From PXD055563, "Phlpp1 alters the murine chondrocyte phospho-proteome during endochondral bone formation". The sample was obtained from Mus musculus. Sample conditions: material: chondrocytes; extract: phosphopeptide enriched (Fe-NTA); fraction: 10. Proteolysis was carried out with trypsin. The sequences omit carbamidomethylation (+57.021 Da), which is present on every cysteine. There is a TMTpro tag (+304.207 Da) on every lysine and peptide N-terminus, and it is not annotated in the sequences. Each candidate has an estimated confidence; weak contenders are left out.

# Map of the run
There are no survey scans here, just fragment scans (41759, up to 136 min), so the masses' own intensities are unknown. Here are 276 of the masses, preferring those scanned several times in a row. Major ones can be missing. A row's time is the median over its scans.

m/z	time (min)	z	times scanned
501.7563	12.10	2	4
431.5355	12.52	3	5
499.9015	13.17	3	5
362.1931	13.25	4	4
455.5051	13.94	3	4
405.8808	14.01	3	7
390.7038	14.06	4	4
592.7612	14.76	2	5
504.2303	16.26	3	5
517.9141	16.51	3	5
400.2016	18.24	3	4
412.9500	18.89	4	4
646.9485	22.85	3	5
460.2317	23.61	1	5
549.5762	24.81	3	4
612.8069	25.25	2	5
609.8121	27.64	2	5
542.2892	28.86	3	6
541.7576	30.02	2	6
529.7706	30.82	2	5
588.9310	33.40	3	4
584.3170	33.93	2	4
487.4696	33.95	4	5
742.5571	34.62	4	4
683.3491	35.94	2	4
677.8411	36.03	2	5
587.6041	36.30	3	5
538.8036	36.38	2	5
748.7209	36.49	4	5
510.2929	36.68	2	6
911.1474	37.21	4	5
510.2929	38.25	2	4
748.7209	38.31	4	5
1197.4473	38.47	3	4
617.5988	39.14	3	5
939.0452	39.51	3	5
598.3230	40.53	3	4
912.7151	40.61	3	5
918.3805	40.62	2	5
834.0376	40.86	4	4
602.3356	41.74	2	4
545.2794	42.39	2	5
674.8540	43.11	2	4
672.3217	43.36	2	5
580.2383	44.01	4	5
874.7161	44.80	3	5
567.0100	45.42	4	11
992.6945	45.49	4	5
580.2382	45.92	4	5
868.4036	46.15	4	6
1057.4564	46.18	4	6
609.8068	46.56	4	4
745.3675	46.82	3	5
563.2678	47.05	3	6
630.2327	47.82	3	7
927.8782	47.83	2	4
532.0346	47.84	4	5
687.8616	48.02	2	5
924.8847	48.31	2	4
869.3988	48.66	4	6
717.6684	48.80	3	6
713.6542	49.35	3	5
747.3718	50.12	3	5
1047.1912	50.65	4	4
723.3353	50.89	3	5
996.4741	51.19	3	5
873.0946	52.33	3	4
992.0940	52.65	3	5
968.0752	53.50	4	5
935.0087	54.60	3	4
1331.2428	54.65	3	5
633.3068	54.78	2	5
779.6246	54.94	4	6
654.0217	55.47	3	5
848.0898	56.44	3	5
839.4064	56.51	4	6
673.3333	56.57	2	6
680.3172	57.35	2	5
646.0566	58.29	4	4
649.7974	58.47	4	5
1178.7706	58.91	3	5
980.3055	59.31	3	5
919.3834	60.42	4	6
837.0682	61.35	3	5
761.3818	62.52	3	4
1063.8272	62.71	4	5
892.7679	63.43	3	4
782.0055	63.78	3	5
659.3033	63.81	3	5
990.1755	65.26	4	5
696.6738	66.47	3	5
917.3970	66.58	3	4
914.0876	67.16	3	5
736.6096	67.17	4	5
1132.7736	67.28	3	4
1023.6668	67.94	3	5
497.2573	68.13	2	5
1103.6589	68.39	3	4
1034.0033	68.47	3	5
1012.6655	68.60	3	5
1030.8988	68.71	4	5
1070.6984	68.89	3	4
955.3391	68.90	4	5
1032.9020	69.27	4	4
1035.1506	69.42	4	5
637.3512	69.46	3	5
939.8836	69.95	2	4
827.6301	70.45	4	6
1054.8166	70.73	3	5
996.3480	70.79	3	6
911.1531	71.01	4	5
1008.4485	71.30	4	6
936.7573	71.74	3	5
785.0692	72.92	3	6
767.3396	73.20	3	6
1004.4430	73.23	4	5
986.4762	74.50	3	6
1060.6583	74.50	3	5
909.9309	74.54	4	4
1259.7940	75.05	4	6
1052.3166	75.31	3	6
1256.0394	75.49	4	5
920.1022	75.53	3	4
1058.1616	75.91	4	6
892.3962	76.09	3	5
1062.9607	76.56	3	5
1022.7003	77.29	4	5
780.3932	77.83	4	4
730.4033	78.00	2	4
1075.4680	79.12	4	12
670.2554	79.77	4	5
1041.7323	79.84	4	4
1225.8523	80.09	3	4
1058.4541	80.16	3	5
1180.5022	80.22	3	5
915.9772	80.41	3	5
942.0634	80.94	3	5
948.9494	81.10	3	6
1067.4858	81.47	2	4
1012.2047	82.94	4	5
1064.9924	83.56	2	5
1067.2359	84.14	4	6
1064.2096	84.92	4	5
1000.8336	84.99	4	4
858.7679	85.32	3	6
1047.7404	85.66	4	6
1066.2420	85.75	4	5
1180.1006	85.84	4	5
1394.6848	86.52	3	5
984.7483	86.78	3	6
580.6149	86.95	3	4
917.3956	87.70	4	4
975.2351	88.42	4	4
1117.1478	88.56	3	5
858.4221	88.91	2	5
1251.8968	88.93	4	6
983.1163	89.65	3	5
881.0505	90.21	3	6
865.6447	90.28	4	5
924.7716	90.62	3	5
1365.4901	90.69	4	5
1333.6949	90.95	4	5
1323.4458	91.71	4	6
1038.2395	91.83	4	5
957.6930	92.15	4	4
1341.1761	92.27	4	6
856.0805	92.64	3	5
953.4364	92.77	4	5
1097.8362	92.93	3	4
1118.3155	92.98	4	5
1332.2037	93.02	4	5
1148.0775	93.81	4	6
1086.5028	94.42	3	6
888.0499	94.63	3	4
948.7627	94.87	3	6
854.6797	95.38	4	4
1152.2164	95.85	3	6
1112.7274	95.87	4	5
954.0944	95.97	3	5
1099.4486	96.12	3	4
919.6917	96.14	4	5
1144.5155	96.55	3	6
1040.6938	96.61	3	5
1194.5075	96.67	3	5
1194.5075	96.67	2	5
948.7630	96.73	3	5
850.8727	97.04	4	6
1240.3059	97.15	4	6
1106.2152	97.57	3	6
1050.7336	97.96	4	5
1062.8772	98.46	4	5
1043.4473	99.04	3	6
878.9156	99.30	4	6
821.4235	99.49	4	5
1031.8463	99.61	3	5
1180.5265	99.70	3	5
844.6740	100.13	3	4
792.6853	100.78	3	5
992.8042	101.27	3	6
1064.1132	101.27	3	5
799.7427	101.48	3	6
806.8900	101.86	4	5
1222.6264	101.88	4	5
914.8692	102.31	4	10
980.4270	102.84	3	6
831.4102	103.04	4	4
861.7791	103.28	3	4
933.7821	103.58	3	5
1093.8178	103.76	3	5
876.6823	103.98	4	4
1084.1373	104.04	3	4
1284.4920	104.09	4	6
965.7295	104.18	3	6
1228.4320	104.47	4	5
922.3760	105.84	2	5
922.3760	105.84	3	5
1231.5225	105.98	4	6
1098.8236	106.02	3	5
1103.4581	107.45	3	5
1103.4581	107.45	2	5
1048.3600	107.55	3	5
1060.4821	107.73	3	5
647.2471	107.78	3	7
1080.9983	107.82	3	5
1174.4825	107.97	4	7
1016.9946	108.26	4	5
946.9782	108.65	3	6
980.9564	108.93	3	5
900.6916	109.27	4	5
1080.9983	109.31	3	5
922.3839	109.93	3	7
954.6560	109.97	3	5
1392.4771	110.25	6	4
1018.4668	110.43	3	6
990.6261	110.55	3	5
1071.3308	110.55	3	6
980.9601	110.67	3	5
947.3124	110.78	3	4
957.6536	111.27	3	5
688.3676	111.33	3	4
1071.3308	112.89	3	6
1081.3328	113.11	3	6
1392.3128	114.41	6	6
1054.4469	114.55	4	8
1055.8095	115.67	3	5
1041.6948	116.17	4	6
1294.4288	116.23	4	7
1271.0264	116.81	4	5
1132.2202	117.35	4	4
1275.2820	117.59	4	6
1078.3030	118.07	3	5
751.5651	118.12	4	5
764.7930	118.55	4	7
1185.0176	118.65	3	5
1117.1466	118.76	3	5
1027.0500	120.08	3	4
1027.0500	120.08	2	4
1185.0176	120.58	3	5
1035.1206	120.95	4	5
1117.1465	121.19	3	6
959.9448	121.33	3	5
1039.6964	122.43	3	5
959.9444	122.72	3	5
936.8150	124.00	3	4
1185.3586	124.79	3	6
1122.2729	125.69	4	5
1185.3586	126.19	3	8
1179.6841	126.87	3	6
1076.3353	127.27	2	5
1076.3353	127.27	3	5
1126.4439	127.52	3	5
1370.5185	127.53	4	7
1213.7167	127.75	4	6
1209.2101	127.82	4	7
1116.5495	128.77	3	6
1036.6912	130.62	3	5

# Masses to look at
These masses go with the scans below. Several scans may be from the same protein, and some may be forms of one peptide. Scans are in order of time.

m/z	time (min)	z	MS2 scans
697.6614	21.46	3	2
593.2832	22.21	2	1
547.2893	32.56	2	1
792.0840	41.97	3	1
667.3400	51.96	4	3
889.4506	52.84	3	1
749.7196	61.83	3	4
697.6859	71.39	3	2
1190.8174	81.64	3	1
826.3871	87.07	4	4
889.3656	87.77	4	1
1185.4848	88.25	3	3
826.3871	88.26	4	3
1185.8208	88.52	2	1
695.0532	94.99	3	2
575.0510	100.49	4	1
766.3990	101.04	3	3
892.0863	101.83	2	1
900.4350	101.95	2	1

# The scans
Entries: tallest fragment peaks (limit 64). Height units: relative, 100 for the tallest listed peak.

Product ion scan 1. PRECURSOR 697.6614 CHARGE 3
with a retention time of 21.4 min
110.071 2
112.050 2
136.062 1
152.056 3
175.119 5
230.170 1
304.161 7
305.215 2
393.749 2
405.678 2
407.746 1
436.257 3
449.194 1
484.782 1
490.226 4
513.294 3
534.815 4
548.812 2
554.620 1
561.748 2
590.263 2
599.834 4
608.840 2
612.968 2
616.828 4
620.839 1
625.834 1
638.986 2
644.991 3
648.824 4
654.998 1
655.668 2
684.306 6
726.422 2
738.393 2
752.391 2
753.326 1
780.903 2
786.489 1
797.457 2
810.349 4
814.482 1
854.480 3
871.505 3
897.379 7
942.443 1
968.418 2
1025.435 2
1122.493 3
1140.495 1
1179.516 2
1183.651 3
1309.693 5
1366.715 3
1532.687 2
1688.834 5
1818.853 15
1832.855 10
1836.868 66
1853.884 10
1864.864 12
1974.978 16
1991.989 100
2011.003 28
Annotation: imm H (110.071); y(1) (175.119); y(2) (304.161); cleaved tag (305.215); y(8)-H3PO4++ (405.678); b(6)++ (407.746); b(7)++ (436.257); y(9)-H3PO4++ (449.194); b(8)++ (484.782); y(4) (490.226); b(9)++ (513.294); b(10)++ (548.812); y(12)-H3PO4++ (561.748); y(13)-H3PO4++ (590.263); b(12)++ (620.839); y(6) (684.306); b(5)-NH3 (726.422); b(15)-H3PO4++ (752.391); y(7)-H3PO4 (753.326); b(16)-H3PO4++ (780.903); a(6) (786.489); b(6)-NH3 (797.457); y(8)-H3PO4 (810.349); b(6) (814.482); b(7)-NH3 (854.480); b(7) (871.505); y(9)-H3PO4 (897.379); y(10)-H3PO4 (968.418); y(11)-H3PO4 (1025.435); y(12)-H3PO4 (1122.493); y(13)-H3PO4 (1179.516); b(11) (1183.651); b(13)-H3PO4 (1309.693); b(14)-H3PO4 (1366.715); y(18)-H3PO4 (1532.687)
Interpretation: RGPGAAGPGASGS[Phospho]GHGEER
Probability correct: 0.99
From: Alpha-2A adrenergic receptor (Adra2a, Q01338)

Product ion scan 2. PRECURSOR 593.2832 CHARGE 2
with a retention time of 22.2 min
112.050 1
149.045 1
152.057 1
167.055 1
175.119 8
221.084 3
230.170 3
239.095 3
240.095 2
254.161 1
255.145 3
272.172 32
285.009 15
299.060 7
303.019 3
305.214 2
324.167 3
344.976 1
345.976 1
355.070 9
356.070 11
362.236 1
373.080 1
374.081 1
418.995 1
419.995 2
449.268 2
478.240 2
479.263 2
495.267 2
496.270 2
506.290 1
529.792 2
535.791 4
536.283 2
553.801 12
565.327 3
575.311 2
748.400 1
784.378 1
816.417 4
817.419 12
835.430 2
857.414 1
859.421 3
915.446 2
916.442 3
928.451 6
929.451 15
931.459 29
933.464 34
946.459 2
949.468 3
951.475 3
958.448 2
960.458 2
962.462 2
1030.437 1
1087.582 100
Annotation: y(1) (175.119); y(2)-H2O (254.161); y(2)-NH3 (255.145); y(2) (272.172); cleaved tag (305.214); b(1) (362.236); b(2) (449.268); y(5)-H3PO4 (495.267); b(3) (506.290); b(4)-H2O (575.311); b(7)-H3PO4 (816.417)
Interpretation: GSGSPGS[Phospho]PR
Probability correct: 0.70
Runners-up: GSGS[Phospho]PGSPR 0.20
Same sequence; the site is what is uncertain.
From: Codanin-1 (Cdan1, Q8CC12)

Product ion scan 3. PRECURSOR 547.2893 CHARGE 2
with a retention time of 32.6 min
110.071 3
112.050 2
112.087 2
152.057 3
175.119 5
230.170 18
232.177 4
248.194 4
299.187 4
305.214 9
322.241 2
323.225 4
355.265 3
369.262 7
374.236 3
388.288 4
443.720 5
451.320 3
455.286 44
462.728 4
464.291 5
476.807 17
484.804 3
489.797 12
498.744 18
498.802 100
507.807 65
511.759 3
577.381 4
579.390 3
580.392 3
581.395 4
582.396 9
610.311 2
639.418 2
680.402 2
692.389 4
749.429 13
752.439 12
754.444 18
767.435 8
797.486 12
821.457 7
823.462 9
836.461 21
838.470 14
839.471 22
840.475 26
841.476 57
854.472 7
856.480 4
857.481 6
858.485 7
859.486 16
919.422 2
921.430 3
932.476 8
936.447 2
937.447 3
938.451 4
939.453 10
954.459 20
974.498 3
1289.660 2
Annotation: none made
Interpretation: not identified

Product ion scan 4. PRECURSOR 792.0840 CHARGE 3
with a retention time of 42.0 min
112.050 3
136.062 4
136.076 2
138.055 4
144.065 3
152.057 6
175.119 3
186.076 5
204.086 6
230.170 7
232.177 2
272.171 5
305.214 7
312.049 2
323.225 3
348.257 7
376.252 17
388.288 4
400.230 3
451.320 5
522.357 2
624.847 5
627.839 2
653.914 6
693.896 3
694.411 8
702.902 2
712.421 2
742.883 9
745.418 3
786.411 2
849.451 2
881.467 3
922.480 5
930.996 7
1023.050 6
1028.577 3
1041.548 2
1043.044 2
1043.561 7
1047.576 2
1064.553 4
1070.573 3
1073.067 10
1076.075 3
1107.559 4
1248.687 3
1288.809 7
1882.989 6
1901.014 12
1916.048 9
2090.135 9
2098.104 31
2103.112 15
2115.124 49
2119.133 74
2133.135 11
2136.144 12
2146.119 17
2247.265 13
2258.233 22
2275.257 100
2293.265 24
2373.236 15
Annotation: cleaved tag (305.214); a(1) (348.257); b(1) (376.252); y(1) (451.320); y(2) (522.357); y(9)++ (624.847); b(10)-H3PO4++ (627.839); b(8)-H3PO4 (1028.577); y(9) (1248.687); y(16)-H3PO4 (1901.014)
Interpretation: APVSGSRS[Phospho]PEREASGAK
Probability correct: 0.60
Runners-up: APVS[Phospho]GSRSPEREASGAK 0.15; APVSGS[Phospho]RSPEREASGAK 0.10
Same sequence; the site is what is uncertain.
From: NF-kappa-B-activating protein (Nkap, Q9D0F4)

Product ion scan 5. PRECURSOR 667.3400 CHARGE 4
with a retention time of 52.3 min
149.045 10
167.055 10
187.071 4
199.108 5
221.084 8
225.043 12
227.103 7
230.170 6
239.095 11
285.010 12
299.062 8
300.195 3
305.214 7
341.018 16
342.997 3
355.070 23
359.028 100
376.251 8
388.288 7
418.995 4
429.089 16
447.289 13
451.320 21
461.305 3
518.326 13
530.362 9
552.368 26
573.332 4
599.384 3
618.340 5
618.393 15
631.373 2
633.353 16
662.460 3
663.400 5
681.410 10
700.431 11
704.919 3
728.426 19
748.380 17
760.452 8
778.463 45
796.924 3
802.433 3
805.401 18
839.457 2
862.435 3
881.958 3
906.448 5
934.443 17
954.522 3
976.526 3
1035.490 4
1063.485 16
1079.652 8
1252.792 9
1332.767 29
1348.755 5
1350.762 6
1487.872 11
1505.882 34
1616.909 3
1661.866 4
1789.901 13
Annotation: cleaved tag (305.214); b(1) (376.251); b(2) (447.289); y(1) (451.320); b(3) (518.326); y(2) (552.368); b(4) (633.353); y(3)-H2O (663.400); y(3) (681.410); y(7)-H3PO4++ (704.919); b(5) (748.380); y(4)-H2O (760.452); y(4) (778.463); b(10)++ (796.924); y(8)++ (802.433); b(6) (805.401); a(7) (906.448); b(7) (934.443); y(6)-H3PO4 (976.526); a(8) (1035.490); b(8) (1063.485); y(8)-H3PO4 (1505.882); b(11)-H3PO4 (1661.866)
Interpretation: AAADDGEEPKS[Phospho]EPETK
Probability correct: 0.99
From: DNA repair nuclease/redox regulator APEX1 (Apex1, P28352)

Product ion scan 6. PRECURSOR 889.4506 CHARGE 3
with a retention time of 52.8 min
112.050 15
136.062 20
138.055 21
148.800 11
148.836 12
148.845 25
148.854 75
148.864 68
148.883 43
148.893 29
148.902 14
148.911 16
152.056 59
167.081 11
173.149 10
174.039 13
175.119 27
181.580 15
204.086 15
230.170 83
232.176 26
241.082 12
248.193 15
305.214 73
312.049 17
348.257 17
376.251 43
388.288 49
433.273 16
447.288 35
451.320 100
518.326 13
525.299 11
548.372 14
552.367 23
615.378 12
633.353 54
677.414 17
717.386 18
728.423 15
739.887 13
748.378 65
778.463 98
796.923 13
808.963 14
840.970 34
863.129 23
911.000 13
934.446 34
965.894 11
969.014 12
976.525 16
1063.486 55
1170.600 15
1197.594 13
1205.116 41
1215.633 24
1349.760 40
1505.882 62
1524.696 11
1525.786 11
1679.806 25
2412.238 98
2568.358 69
The same neutral mass as scan 5, at another charge. Recurring here: that scan's b(4), b(5), b(7), b(8), b(10)++, y(1), y(2) and y(4).
Annotation: cleaved tag (305.214); a(1) (348.257); b(1) (376.251); b(2) (447.288); y(1) (451.320); b(3) (518.326); y(2) (552.367); b(4) (633.353); b(5) (748.378); y(4) (778.463); b(10)++ (796.923); y(11)-H3PO4++ (911.000); b(7) (934.446); y(6)-H3PO4 (976.525); b(8) (1063.486); y(8)-H3PO4 (1505.882)
Interpretation: AAADDGEEPKS[Phospho]EPETK
Probability correct: 0.99
From: DNA repair nuclease/redox regulator APEX1 (Apex1, P28352)

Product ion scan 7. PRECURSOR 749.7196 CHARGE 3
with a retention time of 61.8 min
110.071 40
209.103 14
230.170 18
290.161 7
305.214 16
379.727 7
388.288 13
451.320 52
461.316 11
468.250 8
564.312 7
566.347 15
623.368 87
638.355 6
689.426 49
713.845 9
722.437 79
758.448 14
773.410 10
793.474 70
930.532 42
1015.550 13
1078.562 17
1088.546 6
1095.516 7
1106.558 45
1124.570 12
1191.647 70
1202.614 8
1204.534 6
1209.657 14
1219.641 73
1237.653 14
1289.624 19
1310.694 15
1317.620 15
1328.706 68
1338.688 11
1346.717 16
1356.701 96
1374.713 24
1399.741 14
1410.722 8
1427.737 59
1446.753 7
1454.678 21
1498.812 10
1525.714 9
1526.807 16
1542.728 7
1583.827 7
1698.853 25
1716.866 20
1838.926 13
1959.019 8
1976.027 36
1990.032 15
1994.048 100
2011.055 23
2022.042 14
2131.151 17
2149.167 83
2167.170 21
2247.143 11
Annotation: imm H (110.071); internal-HA (209.103); cleaved tag (305.214); b(4)-H3PO4++ (379.727); y(1) (451.320); b(1) (461.316); y(2) (566.347); y(3) (623.368); b(3) (689.426); y(4) (722.437); b(4)-H3PO4 (758.448); y(5) (793.474); y(6) (930.532); b(7)-H3PO4 (1106.558); b(7) (1204.534); b(8)-H3PO4 (1219.641); a(8) (1289.624); b(8) (1317.620); b(9)-H3PO4 (1356.701); y(10)-NH3 (1374.713); b(10)-H3PO4 (1427.737); b(9) (1454.678); b(10) (1525.714); b(11)-H3PO4 (1526.807); b(12)-H3PO4 (1583.827); b(13)-H3PO4 (1698.853); precursor (2247.143)
Interpretation: RLDS[Phospho]STCLHAVGDK
Probability correct: 0.90
Runners-up: RLDSS[Phospho]TCLHAVGDK 0.05
Same sequence; the site is what is uncertain.
From: Glutamine--fructose-6-phosphate aminotransferase [isomerizing] 2 (Gfpt2, Q9Z2Z9)

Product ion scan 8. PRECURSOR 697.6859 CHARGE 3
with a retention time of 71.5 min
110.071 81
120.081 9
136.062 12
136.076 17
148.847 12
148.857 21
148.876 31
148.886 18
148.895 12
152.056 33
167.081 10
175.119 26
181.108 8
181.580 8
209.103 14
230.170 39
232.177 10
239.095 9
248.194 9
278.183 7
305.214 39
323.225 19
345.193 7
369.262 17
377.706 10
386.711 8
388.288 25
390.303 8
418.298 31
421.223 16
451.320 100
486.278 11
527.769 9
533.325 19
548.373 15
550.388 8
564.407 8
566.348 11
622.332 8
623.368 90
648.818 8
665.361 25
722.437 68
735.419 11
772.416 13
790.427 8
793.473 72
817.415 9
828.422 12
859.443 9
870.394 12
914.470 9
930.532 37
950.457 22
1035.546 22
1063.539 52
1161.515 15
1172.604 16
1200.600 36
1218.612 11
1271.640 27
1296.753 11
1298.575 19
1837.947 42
Against scan 7, this peptide measures about 156.10 Da lighter. Recurring here: scan 7's y(1), y(2), y(3), y(4), y(5) and y(6). Shifted by that mass: scan 7's b(3) to 533.325 (b(2) here), b(8) to 1161.515 (b(7) here), b(9) to 1298.575 (b(8) here).
Annotation: imm H (110.071); internal-HA-CO (181.108); internal-HA (209.103); cleaved tag (305.214); a(1) (390.303); b(1) (418.298); y(1) (451.320); b(2) (533.325); y(2) (566.348); y(3) (623.368); y(4) (722.437); b(5)-H3PO4 (790.427); y(5) (793.473); b(5)-H2O (870.394); y(6) (930.532); b(6)-H3PO4 (950.457); b(7)-H3PO4 (1063.539); b(7) (1161.515); b(8)-H3PO4 (1200.600); b(9)-H3PO4 (1271.640); b(8) (1298.575)
Interpretation: LDS[Phospho]STCLHAVGDK
Probability correct: 0.65
Runners-up: LDSS[Phospho]TCLHAVGDK 0.30
Same sequence; the site is what is uncertain.
From: Glutamine--fructose-6-phosphate aminotransferase [isomerizing] 2 (Gfpt2, Q9Z2Z9)

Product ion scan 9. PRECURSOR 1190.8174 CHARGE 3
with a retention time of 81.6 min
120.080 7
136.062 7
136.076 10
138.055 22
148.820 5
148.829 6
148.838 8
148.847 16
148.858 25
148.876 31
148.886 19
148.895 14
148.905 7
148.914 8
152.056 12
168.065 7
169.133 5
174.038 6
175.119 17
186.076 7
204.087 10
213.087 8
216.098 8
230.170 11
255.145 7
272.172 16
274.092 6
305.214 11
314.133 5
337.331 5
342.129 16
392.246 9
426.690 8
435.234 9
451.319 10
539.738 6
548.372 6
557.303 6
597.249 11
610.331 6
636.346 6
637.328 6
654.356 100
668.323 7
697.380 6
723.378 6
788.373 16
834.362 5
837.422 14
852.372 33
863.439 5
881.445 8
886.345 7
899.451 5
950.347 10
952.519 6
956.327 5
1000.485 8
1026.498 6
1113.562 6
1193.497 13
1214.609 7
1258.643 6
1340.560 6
Annotation: imm F (120.080); imm Y (136.076); y(1) (175.119); y(2)-NH3 (255.145); y(2) (272.172); cleaved tag (305.214); internal-DPE (342.129); b(1) (392.246); y(5) (557.303); y(6)-H2O (636.346); y(6)-NH3 (637.328); y(6) (654.356); b(3) (668.323); y(7)-H3PO4 (723.378); b(5)-H3PO4 (852.372); y(9)-H3PO4 (881.445); b(5)-CH4SO (886.345); b(5) (950.347); b(8)-H3PO4 (1193.497); y(12)-H3PO4 (1258.643); b(9)-H3PO4 (1340.560)
Interpretation: SM[Oxidation]ES[Phospho]DPEDFSDETNTETLYGTS[Phospho]PPSTPR
Probability correct: 0.80
From: Mitogen-activated protein kinase kinase kinase 4 (Map3k4, O08648), if the peptide is right

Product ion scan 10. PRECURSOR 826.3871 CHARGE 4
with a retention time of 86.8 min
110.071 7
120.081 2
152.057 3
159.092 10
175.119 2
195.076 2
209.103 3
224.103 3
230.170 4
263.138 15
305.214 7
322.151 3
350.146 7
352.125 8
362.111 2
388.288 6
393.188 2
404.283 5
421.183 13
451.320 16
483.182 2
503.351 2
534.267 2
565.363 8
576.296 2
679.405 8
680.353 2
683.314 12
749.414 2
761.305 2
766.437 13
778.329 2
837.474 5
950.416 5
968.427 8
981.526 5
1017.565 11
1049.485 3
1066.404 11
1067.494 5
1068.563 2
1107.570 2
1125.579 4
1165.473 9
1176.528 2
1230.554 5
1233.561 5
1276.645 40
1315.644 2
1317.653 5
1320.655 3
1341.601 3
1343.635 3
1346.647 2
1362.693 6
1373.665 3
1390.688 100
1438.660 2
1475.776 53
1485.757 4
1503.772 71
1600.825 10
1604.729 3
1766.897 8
Annotation: imm H (110.071); imm F (120.081); y(2) (263.138); cleaved tag (305.214); b(1) (404.283); b(2) (503.351); y(6) (683.314); b(7) (1017.565); y(13) (1341.601); y(14) (1438.660); b(12)-H3PO4 (1485.757); y(16)-H2O (1604.729); b(15)-H3PO4 (1766.897)
Interpretation: VVGGREN[Deamidated]GS[Phospho]DNLPPSPGSGDQTLPDHAPF
Probability correct: 0.75
From: Tumor protein D54 (Tpd52l2, Q9CYZ2), if the peptide is right

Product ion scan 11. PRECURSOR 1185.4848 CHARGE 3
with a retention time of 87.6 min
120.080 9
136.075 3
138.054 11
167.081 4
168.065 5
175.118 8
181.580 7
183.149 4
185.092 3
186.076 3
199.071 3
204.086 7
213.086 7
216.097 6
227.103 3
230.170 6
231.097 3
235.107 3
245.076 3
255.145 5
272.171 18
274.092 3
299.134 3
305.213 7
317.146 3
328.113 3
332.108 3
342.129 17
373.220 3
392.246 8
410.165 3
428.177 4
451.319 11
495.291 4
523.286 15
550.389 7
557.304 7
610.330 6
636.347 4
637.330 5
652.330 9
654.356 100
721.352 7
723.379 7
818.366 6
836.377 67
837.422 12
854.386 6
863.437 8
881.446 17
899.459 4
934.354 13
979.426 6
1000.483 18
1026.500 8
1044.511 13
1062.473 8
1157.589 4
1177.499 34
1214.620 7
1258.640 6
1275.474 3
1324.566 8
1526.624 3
Annotation: imm F (120.080); imm Y (136.075); internal-PS-H2O (167.081); y(1) (175.118); internal-PS (185.092); internal-DP (213.086); internal-TN (216.097); internal-PE (227.103); internal-ET (231.097); internal-FS (235.107); internal-ED (245.076); y(2)-NH3 (255.145); y(2) (272.171); internal-TNT-H2O (299.134); cleaved tag (305.213); internal-TNT (317.146); internal-SDE (332.108); internal-DPE (342.129); y(3) (373.220); b(1) (392.246); a(2) (495.291); b(2) (523.286); y(5) (557.304); y(6)-H2O (636.347); y(6)-NH3 (637.330); b(3) (652.330); y(6) (654.356); b(4)-H3PO4 (721.352); y(7)-H3PO4 (723.379); b(5)-H3PO4 (836.377); y(9)-H3PO4 (881.446); b(5) (934.354); y(9) (979.426); y(10)-H3PO4 (1044.511); b(7)-H3PO4 (1062.473); y(11)-H3PO4 (1157.589); b(8)-H3PO4 (1177.499); y(12)-H3PO4 (1258.640); b(8) (1275.474); b(9)-H3PO4 (1324.566); b(11)-H3PO4 (1526.624)
Interpretation: SMES[Phospho]DPEDFSDETNTETLYGTS[Phospho]PPSTPR
Probability correct: 0.98
From: Mitogen-activated protein kinase kinase kinase 4 (Map3k4, O08648)

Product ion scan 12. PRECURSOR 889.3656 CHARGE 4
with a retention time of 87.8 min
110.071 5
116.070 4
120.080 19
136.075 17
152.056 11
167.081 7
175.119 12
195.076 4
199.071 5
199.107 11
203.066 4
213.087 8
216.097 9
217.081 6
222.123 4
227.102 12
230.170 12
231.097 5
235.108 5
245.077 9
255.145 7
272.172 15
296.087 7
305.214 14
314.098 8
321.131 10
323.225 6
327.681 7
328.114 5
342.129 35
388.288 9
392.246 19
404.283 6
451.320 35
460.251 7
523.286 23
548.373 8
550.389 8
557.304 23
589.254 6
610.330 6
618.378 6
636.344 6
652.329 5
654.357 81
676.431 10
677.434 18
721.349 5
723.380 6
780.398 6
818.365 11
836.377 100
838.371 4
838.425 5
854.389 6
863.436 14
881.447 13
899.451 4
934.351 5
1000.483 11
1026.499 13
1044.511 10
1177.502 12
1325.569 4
Same neutral mass as scan 11, at another charge and at about the same time. Shared peaks include scan 11's b(1), b(2), b(3), b(5), y(1), y(2), y(5) and y(6).
Annotation: imm F (120.080); imm Y (136.075); y(1) (175.119); internal-TP (199.107); internal-SD (203.066); internal-DP (213.087); internal-TN (216.097); internal-ED-CO (217.081); internal-PE (227.102); internal-ET (231.097); internal-FS (235.108); internal-ED (245.077); y(2)-NH3 (255.145); y(2) (272.172); cleaved tag (305.214); y(6)++ (327.681); internal-DPE (342.129); b(1) (392.246); y(4) (460.251); b(2) (523.286); y(5) (557.304); y(6)-H2O (636.344); b(3) (652.329); y(6) (654.357); b(4)-H3PO4 (721.349); y(7)-H3PO4 (723.380); b(5)-H3PO4 (836.377); y(9)-H3PO4 (881.447); b(5) (934.351); y(10)-H3PO4 (1044.511); b(8)-H3PO4 (1177.502)
Interpretation: SMES[Phospho]DPEDFSDETNTETLYGTS[Phospho]PPSTPR
Probability correct: 0.90
From: Mitogen-activated protein kinase kinase kinase 4 (Map3k4, O08648)

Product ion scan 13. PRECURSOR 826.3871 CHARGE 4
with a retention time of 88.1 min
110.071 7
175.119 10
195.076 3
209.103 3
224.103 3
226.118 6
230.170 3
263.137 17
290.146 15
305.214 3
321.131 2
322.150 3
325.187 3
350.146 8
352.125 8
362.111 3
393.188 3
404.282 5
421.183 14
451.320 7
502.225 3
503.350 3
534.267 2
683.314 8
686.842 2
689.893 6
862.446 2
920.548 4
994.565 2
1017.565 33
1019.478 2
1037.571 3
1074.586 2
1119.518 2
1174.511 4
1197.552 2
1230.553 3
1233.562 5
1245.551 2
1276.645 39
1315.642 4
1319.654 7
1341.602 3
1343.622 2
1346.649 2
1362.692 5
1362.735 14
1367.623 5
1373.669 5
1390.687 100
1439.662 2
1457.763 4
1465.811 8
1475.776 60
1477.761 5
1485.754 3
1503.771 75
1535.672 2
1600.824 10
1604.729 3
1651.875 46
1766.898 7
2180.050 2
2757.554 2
Annotation: imm H (110.071); y(2) (263.137); cleaved tag (305.214); b(1) (404.282); b(2) (503.350); y(6) (683.314); b(11)-H3PO4++ (686.842); b(7) (1017.565); b(8) (1074.586); y(11) (1197.552); b(22)-NH3++ (1245.551); y(13) (1341.602); b(12)-H3PO4 (1485.754); y(16)-H2O (1604.729); b(15)-H3PO4 (1766.898); b(20)-H3PO4 (2180.050)
Interpretation: VVGGREN[Deamidated]GS[Phospho]DNLPPSPGSGDQTLPDHAPF
Probability correct: 0.75
From: Tumor protein D54 (Tpd52l2, Q9CYZ2), if the peptide is right

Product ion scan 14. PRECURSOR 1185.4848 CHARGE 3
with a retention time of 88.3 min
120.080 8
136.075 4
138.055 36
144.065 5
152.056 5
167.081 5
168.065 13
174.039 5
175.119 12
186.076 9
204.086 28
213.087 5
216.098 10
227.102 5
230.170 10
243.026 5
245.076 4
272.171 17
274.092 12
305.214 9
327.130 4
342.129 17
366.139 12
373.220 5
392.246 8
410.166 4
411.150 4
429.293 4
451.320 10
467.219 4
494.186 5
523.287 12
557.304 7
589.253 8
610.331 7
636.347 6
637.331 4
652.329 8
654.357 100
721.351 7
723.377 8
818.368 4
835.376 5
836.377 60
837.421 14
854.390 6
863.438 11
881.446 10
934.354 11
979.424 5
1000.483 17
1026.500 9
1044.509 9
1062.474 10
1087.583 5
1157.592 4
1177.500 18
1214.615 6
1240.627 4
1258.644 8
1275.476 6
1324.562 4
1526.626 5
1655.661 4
Same precursor as scan 11. Recurring here: scan 11's b(5), b(8), y(1), y(2), y(3), y(5), y(6) and y(9).
Annotation: imm F (120.080); imm Y (136.075); y(1) (175.119); internal-DP (213.087); internal-TN (216.098); internal-PE (227.102); internal-ED (245.076); y(2) (272.171); cleaved tag (305.214); internal-DPE (342.129); y(3) (373.220); b(1) (392.246); b(2) (523.287); y(5) (557.304); y(6)-H2O (636.347); y(6)-NH3 (637.331); b(3) (652.329); y(6) (654.357); b(4)-H3PO4 (721.351); y(7)-H3PO4 (723.377); b(5)-H3PO4 (836.377); y(9)-H3PO4 (881.446); b(5) (934.354); y(9) (979.424); y(10)-H3PO4 (1044.509); b(7)-H3PO4 (1062.474); y(11)-H3PO4 (1157.592); b(8)-H3PO4 (1177.500); y(12)-H3PO4 (1258.644); b(8) (1275.476); b(9)-H3PO4 (1324.562); b(11)-H3PO4 (1526.626); b(12)-H3PO4 (1655.661)
Interpretation: SMES[Phospho]DPEDFSDETNTETLYGTS[Phospho]PPSTPR
Probability correct: 0.98
From: Mitogen-activated protein kinase kinase kinase 4 (Map3k4, O08648)

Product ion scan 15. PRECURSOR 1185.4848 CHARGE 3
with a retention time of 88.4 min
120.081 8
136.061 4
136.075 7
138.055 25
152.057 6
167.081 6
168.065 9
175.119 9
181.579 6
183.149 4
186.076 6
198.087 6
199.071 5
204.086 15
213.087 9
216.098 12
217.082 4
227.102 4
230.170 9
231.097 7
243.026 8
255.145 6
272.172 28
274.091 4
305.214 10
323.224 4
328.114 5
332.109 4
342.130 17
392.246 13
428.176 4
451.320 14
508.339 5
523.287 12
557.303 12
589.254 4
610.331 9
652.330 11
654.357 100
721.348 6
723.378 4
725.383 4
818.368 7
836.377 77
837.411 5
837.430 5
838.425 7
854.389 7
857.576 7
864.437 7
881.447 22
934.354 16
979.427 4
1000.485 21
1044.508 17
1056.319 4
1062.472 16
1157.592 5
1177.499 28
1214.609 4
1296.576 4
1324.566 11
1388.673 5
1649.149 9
Same precursor as scan 11. The peaks in common include that scan's b(2), b(3), b(5), y(1), y(2), y(5), y(6) and y(9).
Annotation: imm F (120.081); imm Y (136.075); y(1) (175.119); internal-TN-H2O (198.087); internal-DP (213.087); internal-TN (216.098); internal-PE (227.102); internal-ET (231.097); y(2)-NH3 (255.145); y(2) (272.172); cleaved tag (305.214); internal-SDE (332.109); internal-DPE (342.130); b(1) (392.246); b(2) (523.287); y(5) (557.303); b(3) (652.330); y(6) (654.357); b(4)-H3PO4 (721.348); y(7)-H3PO4 (723.378); b(5)-H3PO4 (836.377); y(9)-H3PO4 (881.447); b(5) (934.354); y(9) (979.427); y(10)-H3PO4 (1044.508); b(7)-H3PO4 (1062.472); y(11)-H3PO4 (1157.592); b(8)-H3PO4 (1177.499); b(9)-H3PO4 (1324.566)
Interpretation: SMES[Phospho]DPEDFSDETNTETLYGTS[Phospho]PPSTPR
Probability correct: 0.98
From: Mitogen-activated protein kinase kinase kinase 4 (Map3k4, O08648)

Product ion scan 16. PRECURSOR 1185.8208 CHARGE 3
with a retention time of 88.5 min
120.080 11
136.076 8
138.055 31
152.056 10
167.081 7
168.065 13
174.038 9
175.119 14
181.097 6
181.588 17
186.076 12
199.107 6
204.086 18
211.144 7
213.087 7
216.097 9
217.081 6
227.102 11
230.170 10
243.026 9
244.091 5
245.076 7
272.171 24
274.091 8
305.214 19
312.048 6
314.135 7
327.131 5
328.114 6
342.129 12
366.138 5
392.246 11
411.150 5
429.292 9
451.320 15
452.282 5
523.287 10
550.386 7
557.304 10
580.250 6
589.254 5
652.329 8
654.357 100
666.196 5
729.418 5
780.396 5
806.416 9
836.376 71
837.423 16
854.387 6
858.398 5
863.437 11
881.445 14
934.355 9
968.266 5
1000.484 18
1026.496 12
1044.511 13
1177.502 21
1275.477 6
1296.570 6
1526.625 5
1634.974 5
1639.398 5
Annotation: imm F (120.080); imm Y (136.076); y(1) (175.119); internal-TP-H2O (181.097); internal-TP (199.107); internal-DP (213.087); internal-TN (216.097); internal-ED-CO (217.081); internal-PE (227.102); internal-ED (245.076); y(2) (272.171); cleaved tag (305.214); internal-DPE (342.129); b(1) (392.246); b(2) (523.287); y(5) (557.304); b(3) (652.329); y(6) (654.357); b(5)-H3PO4 (836.376); y(9)-H3PO4 (881.445); b(5) (934.355); y(10)-H3PO4 (1044.511); b(8)-H3PO4 (1177.502); b(8) (1275.477); b(11)-H3PO4 (1526.625)
Interpretation: SMES[Phospho]DPEDFSDETNTETLYGTS[Phospho]PPSTPR picked at isotope +1
Probability correct: 0.75
Runners-up: SMES[Phospho]DPEDFSDETNTETLYGT[Phospho]SPPSTPR picked at isotope +1 0.10
Same sequence; the site is what is uncertain.
From: Mitogen-activated protein kinase kinase kinase 4 (Map3k4, O08648)

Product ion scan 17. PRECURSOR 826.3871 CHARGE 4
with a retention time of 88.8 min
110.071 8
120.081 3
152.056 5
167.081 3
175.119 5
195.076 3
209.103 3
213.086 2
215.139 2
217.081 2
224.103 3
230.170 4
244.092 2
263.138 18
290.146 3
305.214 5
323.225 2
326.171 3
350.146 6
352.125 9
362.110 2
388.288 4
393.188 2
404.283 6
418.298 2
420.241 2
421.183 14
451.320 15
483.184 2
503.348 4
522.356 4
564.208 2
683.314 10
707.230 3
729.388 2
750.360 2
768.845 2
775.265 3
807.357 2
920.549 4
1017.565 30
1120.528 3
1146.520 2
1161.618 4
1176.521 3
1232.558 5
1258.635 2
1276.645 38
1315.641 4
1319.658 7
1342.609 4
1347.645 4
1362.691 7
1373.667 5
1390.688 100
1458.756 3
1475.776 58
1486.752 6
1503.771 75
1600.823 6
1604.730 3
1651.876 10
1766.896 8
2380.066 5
Annotation: imm H (110.071); imm F (120.081); internal-HA (209.103); internal-PD (213.086); internal-TL (215.139); internal-DQ (244.092); y(2) (263.138); cleaved tag (305.214); internal-LPD (326.171); internal-PDH (350.146); b(1) (404.283); internal-PDHA (421.183); b(2) (503.348); y(6) (683.314); b(7) (1017.565); b(9) (1161.618); b(10)-H2O (1258.635); b(10) (1276.645); a(11) (1362.691); b(11)-NH3 (1373.667); b(11) (1390.688); a(12) (1475.776); b(12)-NH3 (1486.752); b(12) (1503.771); b(13) (1600.823); y(16)-H3PO4 (1604.730); b(15)-H2O (1766.896)
Interpretation: VVGGREN[Deamidated]GSDNLPPSPGS[Phospho]GDQTLPDHAPF
Probability correct: 0.70
From: Tumor protein D54 (Tpd52l2, Q9CYZ2), if the peptide is right

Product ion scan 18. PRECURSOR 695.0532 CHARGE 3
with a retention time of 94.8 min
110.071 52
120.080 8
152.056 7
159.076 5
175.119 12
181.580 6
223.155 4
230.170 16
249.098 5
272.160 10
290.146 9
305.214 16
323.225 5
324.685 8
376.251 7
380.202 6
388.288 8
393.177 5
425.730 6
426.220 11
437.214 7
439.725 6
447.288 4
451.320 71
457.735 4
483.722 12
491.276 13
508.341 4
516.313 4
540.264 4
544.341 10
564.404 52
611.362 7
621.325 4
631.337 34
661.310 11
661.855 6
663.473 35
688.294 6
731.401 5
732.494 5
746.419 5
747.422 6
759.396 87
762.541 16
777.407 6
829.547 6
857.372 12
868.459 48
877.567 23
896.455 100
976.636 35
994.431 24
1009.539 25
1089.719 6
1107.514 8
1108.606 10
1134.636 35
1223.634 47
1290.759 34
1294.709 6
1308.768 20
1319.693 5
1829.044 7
Annotation: imm H (110.071); cleaved tag (305.214); b(1) (376.251); b(2) (447.288); y(1) (451.320); b(3)-H3PO4 (516.313); y(2) (564.404); b(4)-H3PO4 (631.337); b(9)++ (661.310); b(10)-H3PO4++ (661.855); y(3) (663.473); b(5)-H3PO4 (759.396); y(4) (762.541); b(5) (857.372); y(5) (877.567); b(6)-H3PO4 (896.455); y(6) (976.636); b(6) (994.431); b(7)-H3PO4 (1009.539); y(7) (1089.719); b(7) (1107.514); b(8)-H3PO4 (1108.606); b(9)-H3PO4 (1223.634)
Interpretation: AAS[Phospho]DQHIVDVVLK
Probability correct: 0.99
From: Collagen alpha-2(IX) chain (Col9a2, Q07643)

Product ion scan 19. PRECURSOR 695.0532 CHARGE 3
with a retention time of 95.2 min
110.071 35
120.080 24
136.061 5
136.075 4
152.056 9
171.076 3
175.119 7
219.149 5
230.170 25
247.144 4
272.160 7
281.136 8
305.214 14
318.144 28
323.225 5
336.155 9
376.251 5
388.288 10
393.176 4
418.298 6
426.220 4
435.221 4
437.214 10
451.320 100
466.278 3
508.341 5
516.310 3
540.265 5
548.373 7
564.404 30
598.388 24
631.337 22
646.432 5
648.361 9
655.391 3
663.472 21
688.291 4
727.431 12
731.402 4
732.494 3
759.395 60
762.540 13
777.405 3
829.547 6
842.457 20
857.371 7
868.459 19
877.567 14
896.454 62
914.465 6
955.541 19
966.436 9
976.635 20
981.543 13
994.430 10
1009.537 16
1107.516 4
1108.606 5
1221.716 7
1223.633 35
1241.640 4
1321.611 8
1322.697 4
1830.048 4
The same precursor as scan 18 and at about the same time. Shared peaks include that scan's b(6), b(7), y(1), y(2), y(3), y(4), y(5) and y(6).
Annotation: imm H (110.071); cleaved tag (305.214); b(1) (376.251); y(1) (451.320); b(3)-H3PO4 (516.310); y(2) (564.404); b(4)-H3PO4 (631.337); y(3) (663.472); b(5)-H3PO4 (759.395); y(4) (762.540); b(5) (857.371); y(5) (877.567); b(6)-H3PO4 (896.454); a(6) (966.436); y(6) (976.635); b(6) (994.430); b(7)-H3PO4 (1009.537); b(7) (1107.516); b(8)-H3PO4 (1108.606); b(9)-H3PO4 (1223.633); b(9) (1321.611); b(10)-H3PO4 (1322.697)
Interpretation: AAS[Phospho]DQHIVDVVLK
Probability correct: 0.99
From: Collagen alpha-2(IX) chain (Col9a2, Q07643)

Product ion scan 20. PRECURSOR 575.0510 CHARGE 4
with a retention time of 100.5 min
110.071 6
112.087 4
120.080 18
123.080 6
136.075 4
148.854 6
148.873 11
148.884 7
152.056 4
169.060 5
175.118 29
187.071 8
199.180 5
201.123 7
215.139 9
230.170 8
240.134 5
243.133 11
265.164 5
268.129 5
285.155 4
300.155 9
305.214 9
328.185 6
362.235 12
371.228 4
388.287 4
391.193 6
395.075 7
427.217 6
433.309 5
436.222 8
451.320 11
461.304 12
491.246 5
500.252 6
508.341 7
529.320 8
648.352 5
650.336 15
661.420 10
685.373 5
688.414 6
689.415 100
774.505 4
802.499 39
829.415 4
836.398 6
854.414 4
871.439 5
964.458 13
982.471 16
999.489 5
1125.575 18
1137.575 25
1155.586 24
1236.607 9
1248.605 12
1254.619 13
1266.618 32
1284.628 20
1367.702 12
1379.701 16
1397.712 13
Annotation: imm R-NH3 (112.087); internal-EG-H2O (169.060); y(1) (175.118); internal-EG (187.071); internal-LE-CO (215.139); internal-LE (243.133); y(4)++ (265.164); internal-GVQ (285.155); internal-LEG (300.155); cleaved tag (305.214); internal-VDL (328.185); b(1) (362.235); a(2) (433.309); y(8)-H3PO4++ (436.222); b(2) (461.304); y(9)-H3PO4++ (500.252); y(4) (529.320); a(4) (661.420); y(6)-H3PO4 (685.373); b(4) (689.415); a(5) (774.505); b(5) (802.499); y(8)-H3PO4 (871.439); y(9)-H3PO4 (999.489); y(11)-H3PO4 (1155.586); y(12)-H3PO4 (1284.628); y(13)-H3PO4 (1397.712)
Interpretation: GVDLLLEGVQGESS[Phospho]PTRR
Probability correct: 0.80
Runners-up: GVDLLLEGVQGES[Phospho]SPTRR 0.20
Same sequence; the site is what is uncertain.
From: Ribosomal protein S6 kinase delta-1 (Rps6kc1, Q8BLK9)

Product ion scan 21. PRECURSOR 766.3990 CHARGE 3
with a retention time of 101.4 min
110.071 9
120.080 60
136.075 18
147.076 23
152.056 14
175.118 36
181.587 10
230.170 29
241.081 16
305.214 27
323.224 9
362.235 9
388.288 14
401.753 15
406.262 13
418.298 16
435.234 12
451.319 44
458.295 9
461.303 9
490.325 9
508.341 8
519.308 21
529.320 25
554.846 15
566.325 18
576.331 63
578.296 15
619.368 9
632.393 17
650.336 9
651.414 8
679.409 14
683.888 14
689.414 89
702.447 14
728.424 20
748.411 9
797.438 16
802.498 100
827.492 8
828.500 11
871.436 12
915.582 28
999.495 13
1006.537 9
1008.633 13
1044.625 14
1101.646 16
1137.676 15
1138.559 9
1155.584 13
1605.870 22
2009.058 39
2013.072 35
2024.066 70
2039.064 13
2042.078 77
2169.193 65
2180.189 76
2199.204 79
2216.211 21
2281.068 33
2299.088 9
Annotation: y(1) (175.118); cleaved tag (305.214); b(1) (362.235); b(2) (461.303); y(4) (529.320); b(3) (576.331); y(11)-H3PO4++ (578.296); b(4) (689.414); b(5) (802.498); y(8)-H3PO4 (871.436); b(6) (915.582); y(9)-H3PO4 (999.495); b(7) (1044.625); b(8) (1101.646); y(11)-H3PO4 (1155.584)
Interpretation: GVDLLLEGVQGESS[Phospho]PTRR
Probability correct: 0.75
Runners-up: GVDLLLEGVQGES[Phospho]SPTRR 0.25
Same sequence; the site is what is uncertain.
From: Ribosomal protein S6 kinase delta-1 (Rps6kc1, Q8BLK9)

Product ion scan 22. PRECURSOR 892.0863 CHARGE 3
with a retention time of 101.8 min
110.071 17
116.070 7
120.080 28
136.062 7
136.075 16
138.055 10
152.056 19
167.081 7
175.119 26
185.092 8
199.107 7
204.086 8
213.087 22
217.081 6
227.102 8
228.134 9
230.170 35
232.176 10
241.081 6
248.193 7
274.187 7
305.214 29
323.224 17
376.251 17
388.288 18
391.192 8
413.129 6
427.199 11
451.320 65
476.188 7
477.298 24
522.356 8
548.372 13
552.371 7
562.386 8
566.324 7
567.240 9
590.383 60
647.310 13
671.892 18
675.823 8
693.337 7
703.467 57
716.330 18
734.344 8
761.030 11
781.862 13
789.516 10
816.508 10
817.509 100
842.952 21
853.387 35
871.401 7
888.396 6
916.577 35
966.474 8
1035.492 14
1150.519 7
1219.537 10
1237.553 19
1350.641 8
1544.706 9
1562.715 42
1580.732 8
Annotation: imm H (110.071); y(1) (175.119); internal-PD-CO (185.092); internal-PD (213.087); internal-SE (217.081); internal-LN (228.134); cleaved tag (305.214); b(1) (376.251); y(3) (391.192); y(8)-H3PO4++ (427.199); y(8)++ (476.188); b(2) (477.298); a(3) (562.386); y(10)-H3PO4++ (567.240); b(3) (590.383); y(6) (647.310); b(4) (703.467); y(7)-H3PO4 (716.330); a(5) (789.516); b(5) (817.509); y(8)-H3PO4 (853.387); b(6) (916.577); y(9)-H3PO4 (966.474)
Interpretation: ATLLNVPDLSDS[Phospho]IHS[Phospho]ANASER
Probability correct: 0.95
From: Tight junction protein 1 (Tjp1, P39447)

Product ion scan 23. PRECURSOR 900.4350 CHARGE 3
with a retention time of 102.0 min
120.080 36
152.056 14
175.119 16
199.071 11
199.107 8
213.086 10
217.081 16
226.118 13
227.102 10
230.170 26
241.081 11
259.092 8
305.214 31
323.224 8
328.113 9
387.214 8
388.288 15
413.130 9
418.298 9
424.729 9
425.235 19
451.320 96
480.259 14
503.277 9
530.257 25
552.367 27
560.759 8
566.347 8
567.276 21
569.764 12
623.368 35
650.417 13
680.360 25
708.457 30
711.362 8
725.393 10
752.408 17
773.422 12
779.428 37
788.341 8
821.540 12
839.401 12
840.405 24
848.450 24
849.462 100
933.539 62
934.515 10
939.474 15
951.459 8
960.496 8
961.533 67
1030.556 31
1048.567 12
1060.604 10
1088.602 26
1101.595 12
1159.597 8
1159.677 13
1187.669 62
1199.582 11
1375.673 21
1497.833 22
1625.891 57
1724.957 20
Annotation: cleaved tag (305.214); y(5)++ (425.235); y(1) (451.320); y(6)-H2O++ (480.259); b(2)-CH4SO (503.277); y(2) (566.347); b(2) (567.276); y(3) (623.368); b(3) (680.360); y(4) (752.408); b(4) (779.428); b(5)-H3PO4 (848.450); y(5) (849.462); y(6)-NH3 (960.496); b(6)-H3PO4 (961.533); b(7)-H3PO4 (1048.567)
Interpretation: M[Oxidation]DLVS[Phospho]LSEESVMQPEGDK picked at isotope +1
Probability correct: 0.98
From: Ribosomal protein S6 kinase delta-1 (Rps6kc1, Q8BLK9)

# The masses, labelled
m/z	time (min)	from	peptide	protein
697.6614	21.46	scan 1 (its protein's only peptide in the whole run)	RGPGAAGPGASGS[Phospho]GHGEER	Adra2a (rests on one peptide)
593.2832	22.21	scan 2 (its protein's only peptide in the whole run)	GSGSPGS[Phospho]PR (site uncertain)	Cdan1 (rests on one peptide)
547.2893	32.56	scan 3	unlabelled	-
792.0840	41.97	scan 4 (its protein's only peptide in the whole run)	APVSGSRS[Phospho]PEREASGAK (site uncertain)	Nkap (rests on one peptide)
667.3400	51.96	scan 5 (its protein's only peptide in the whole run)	AAADDGEEPKS[Phospho]EPETK	Apex1 (rests on one peptide)
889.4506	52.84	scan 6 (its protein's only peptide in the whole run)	AAADDGEEPKS[Phospho]EPETK	Apex1 (rests on one peptide)
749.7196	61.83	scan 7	RLDS[Phospho]STCLHAVGDK (site uncertain)	Gfpt2
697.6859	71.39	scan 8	LDS[Phospho]STCLHAVGDK (site uncertain)	Gfpt2
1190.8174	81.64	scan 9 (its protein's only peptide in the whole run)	SM[Oxidation]ES[Phospho]DPEDFSDETNTETLYGTS[Phospho]PPSTPR (uncertain)	Map3k4, if the peptide is right (rests on one peptide)
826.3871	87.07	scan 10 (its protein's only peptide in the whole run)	VVGGREN[Deamidated]GS[Phospho]DNLPPSPGSGDQTLPDHAPF (uncertain)	Tpd52l2, if the peptide is right (rests on one peptide)
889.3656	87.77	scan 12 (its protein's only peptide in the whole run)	SMES[Phospho]DPEDFSDETNTETLYGTS[Phospho]PPSTPR	Map3k4 (rests on one peptide)
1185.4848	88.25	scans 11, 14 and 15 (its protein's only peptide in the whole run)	SMES[Phospho]DPEDFSDETNTETLYGTS[Phospho]PPSTPR	Map3k4 (rests on one peptide)
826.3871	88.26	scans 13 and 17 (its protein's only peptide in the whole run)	VVGGREN[Deamidated]GS[Phospho]DNLPPSPGSGDQTLPDHAPF (uncertain)	Tpd52l2, if the peptide is right (rests on one peptide)
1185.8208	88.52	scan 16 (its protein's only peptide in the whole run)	SMES[Phospho]DPEDFSDETNTETLYGTS[Phospho]PPSTPR picked at isotope +1 (site uncertain)	Map3k4 (rests on one peptide)
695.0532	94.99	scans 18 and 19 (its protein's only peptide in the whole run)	AAS[Phospho]DQHIVDVVLK	Col9a2 (rests on one peptide)
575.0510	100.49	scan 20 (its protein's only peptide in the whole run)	GVDLLLEGVQGESS[Phospho]PTRR (site uncertain)	Rps6kc1 (rests on one peptide)
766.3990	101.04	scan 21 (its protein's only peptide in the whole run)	GVDLLLEGVQGESS[Phospho]PTRR (site uncertain)	Rps6kc1 (rests on one peptide)
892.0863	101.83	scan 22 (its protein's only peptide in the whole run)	ATLLNVPDLSDS[Phospho]IHS[Phospho]ANASER	Tjp1 (rests on one peptide)
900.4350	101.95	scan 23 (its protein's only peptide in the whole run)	M[Oxidation]DLVS[Phospho]LSEESVMQPEGDK picked at isotope +1	Rps6kc1 (rests on one peptide)

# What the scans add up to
- Scans 7 and 8: 2 peptides of Glutamine--fructose-6-phosphate aminotransferase [isomerizing] 2 (Gfpt2, Q9Z2Z9). These scans cover residues 241-254 of its 682 residues.
- Scans 20, 21 and 23: 2 peptides of Ribosomal protein S6 kinase delta-1 (Rps6kc1, Q8BLK9). These scans cover residues 268-285 and 523-540 of its 1056 residues.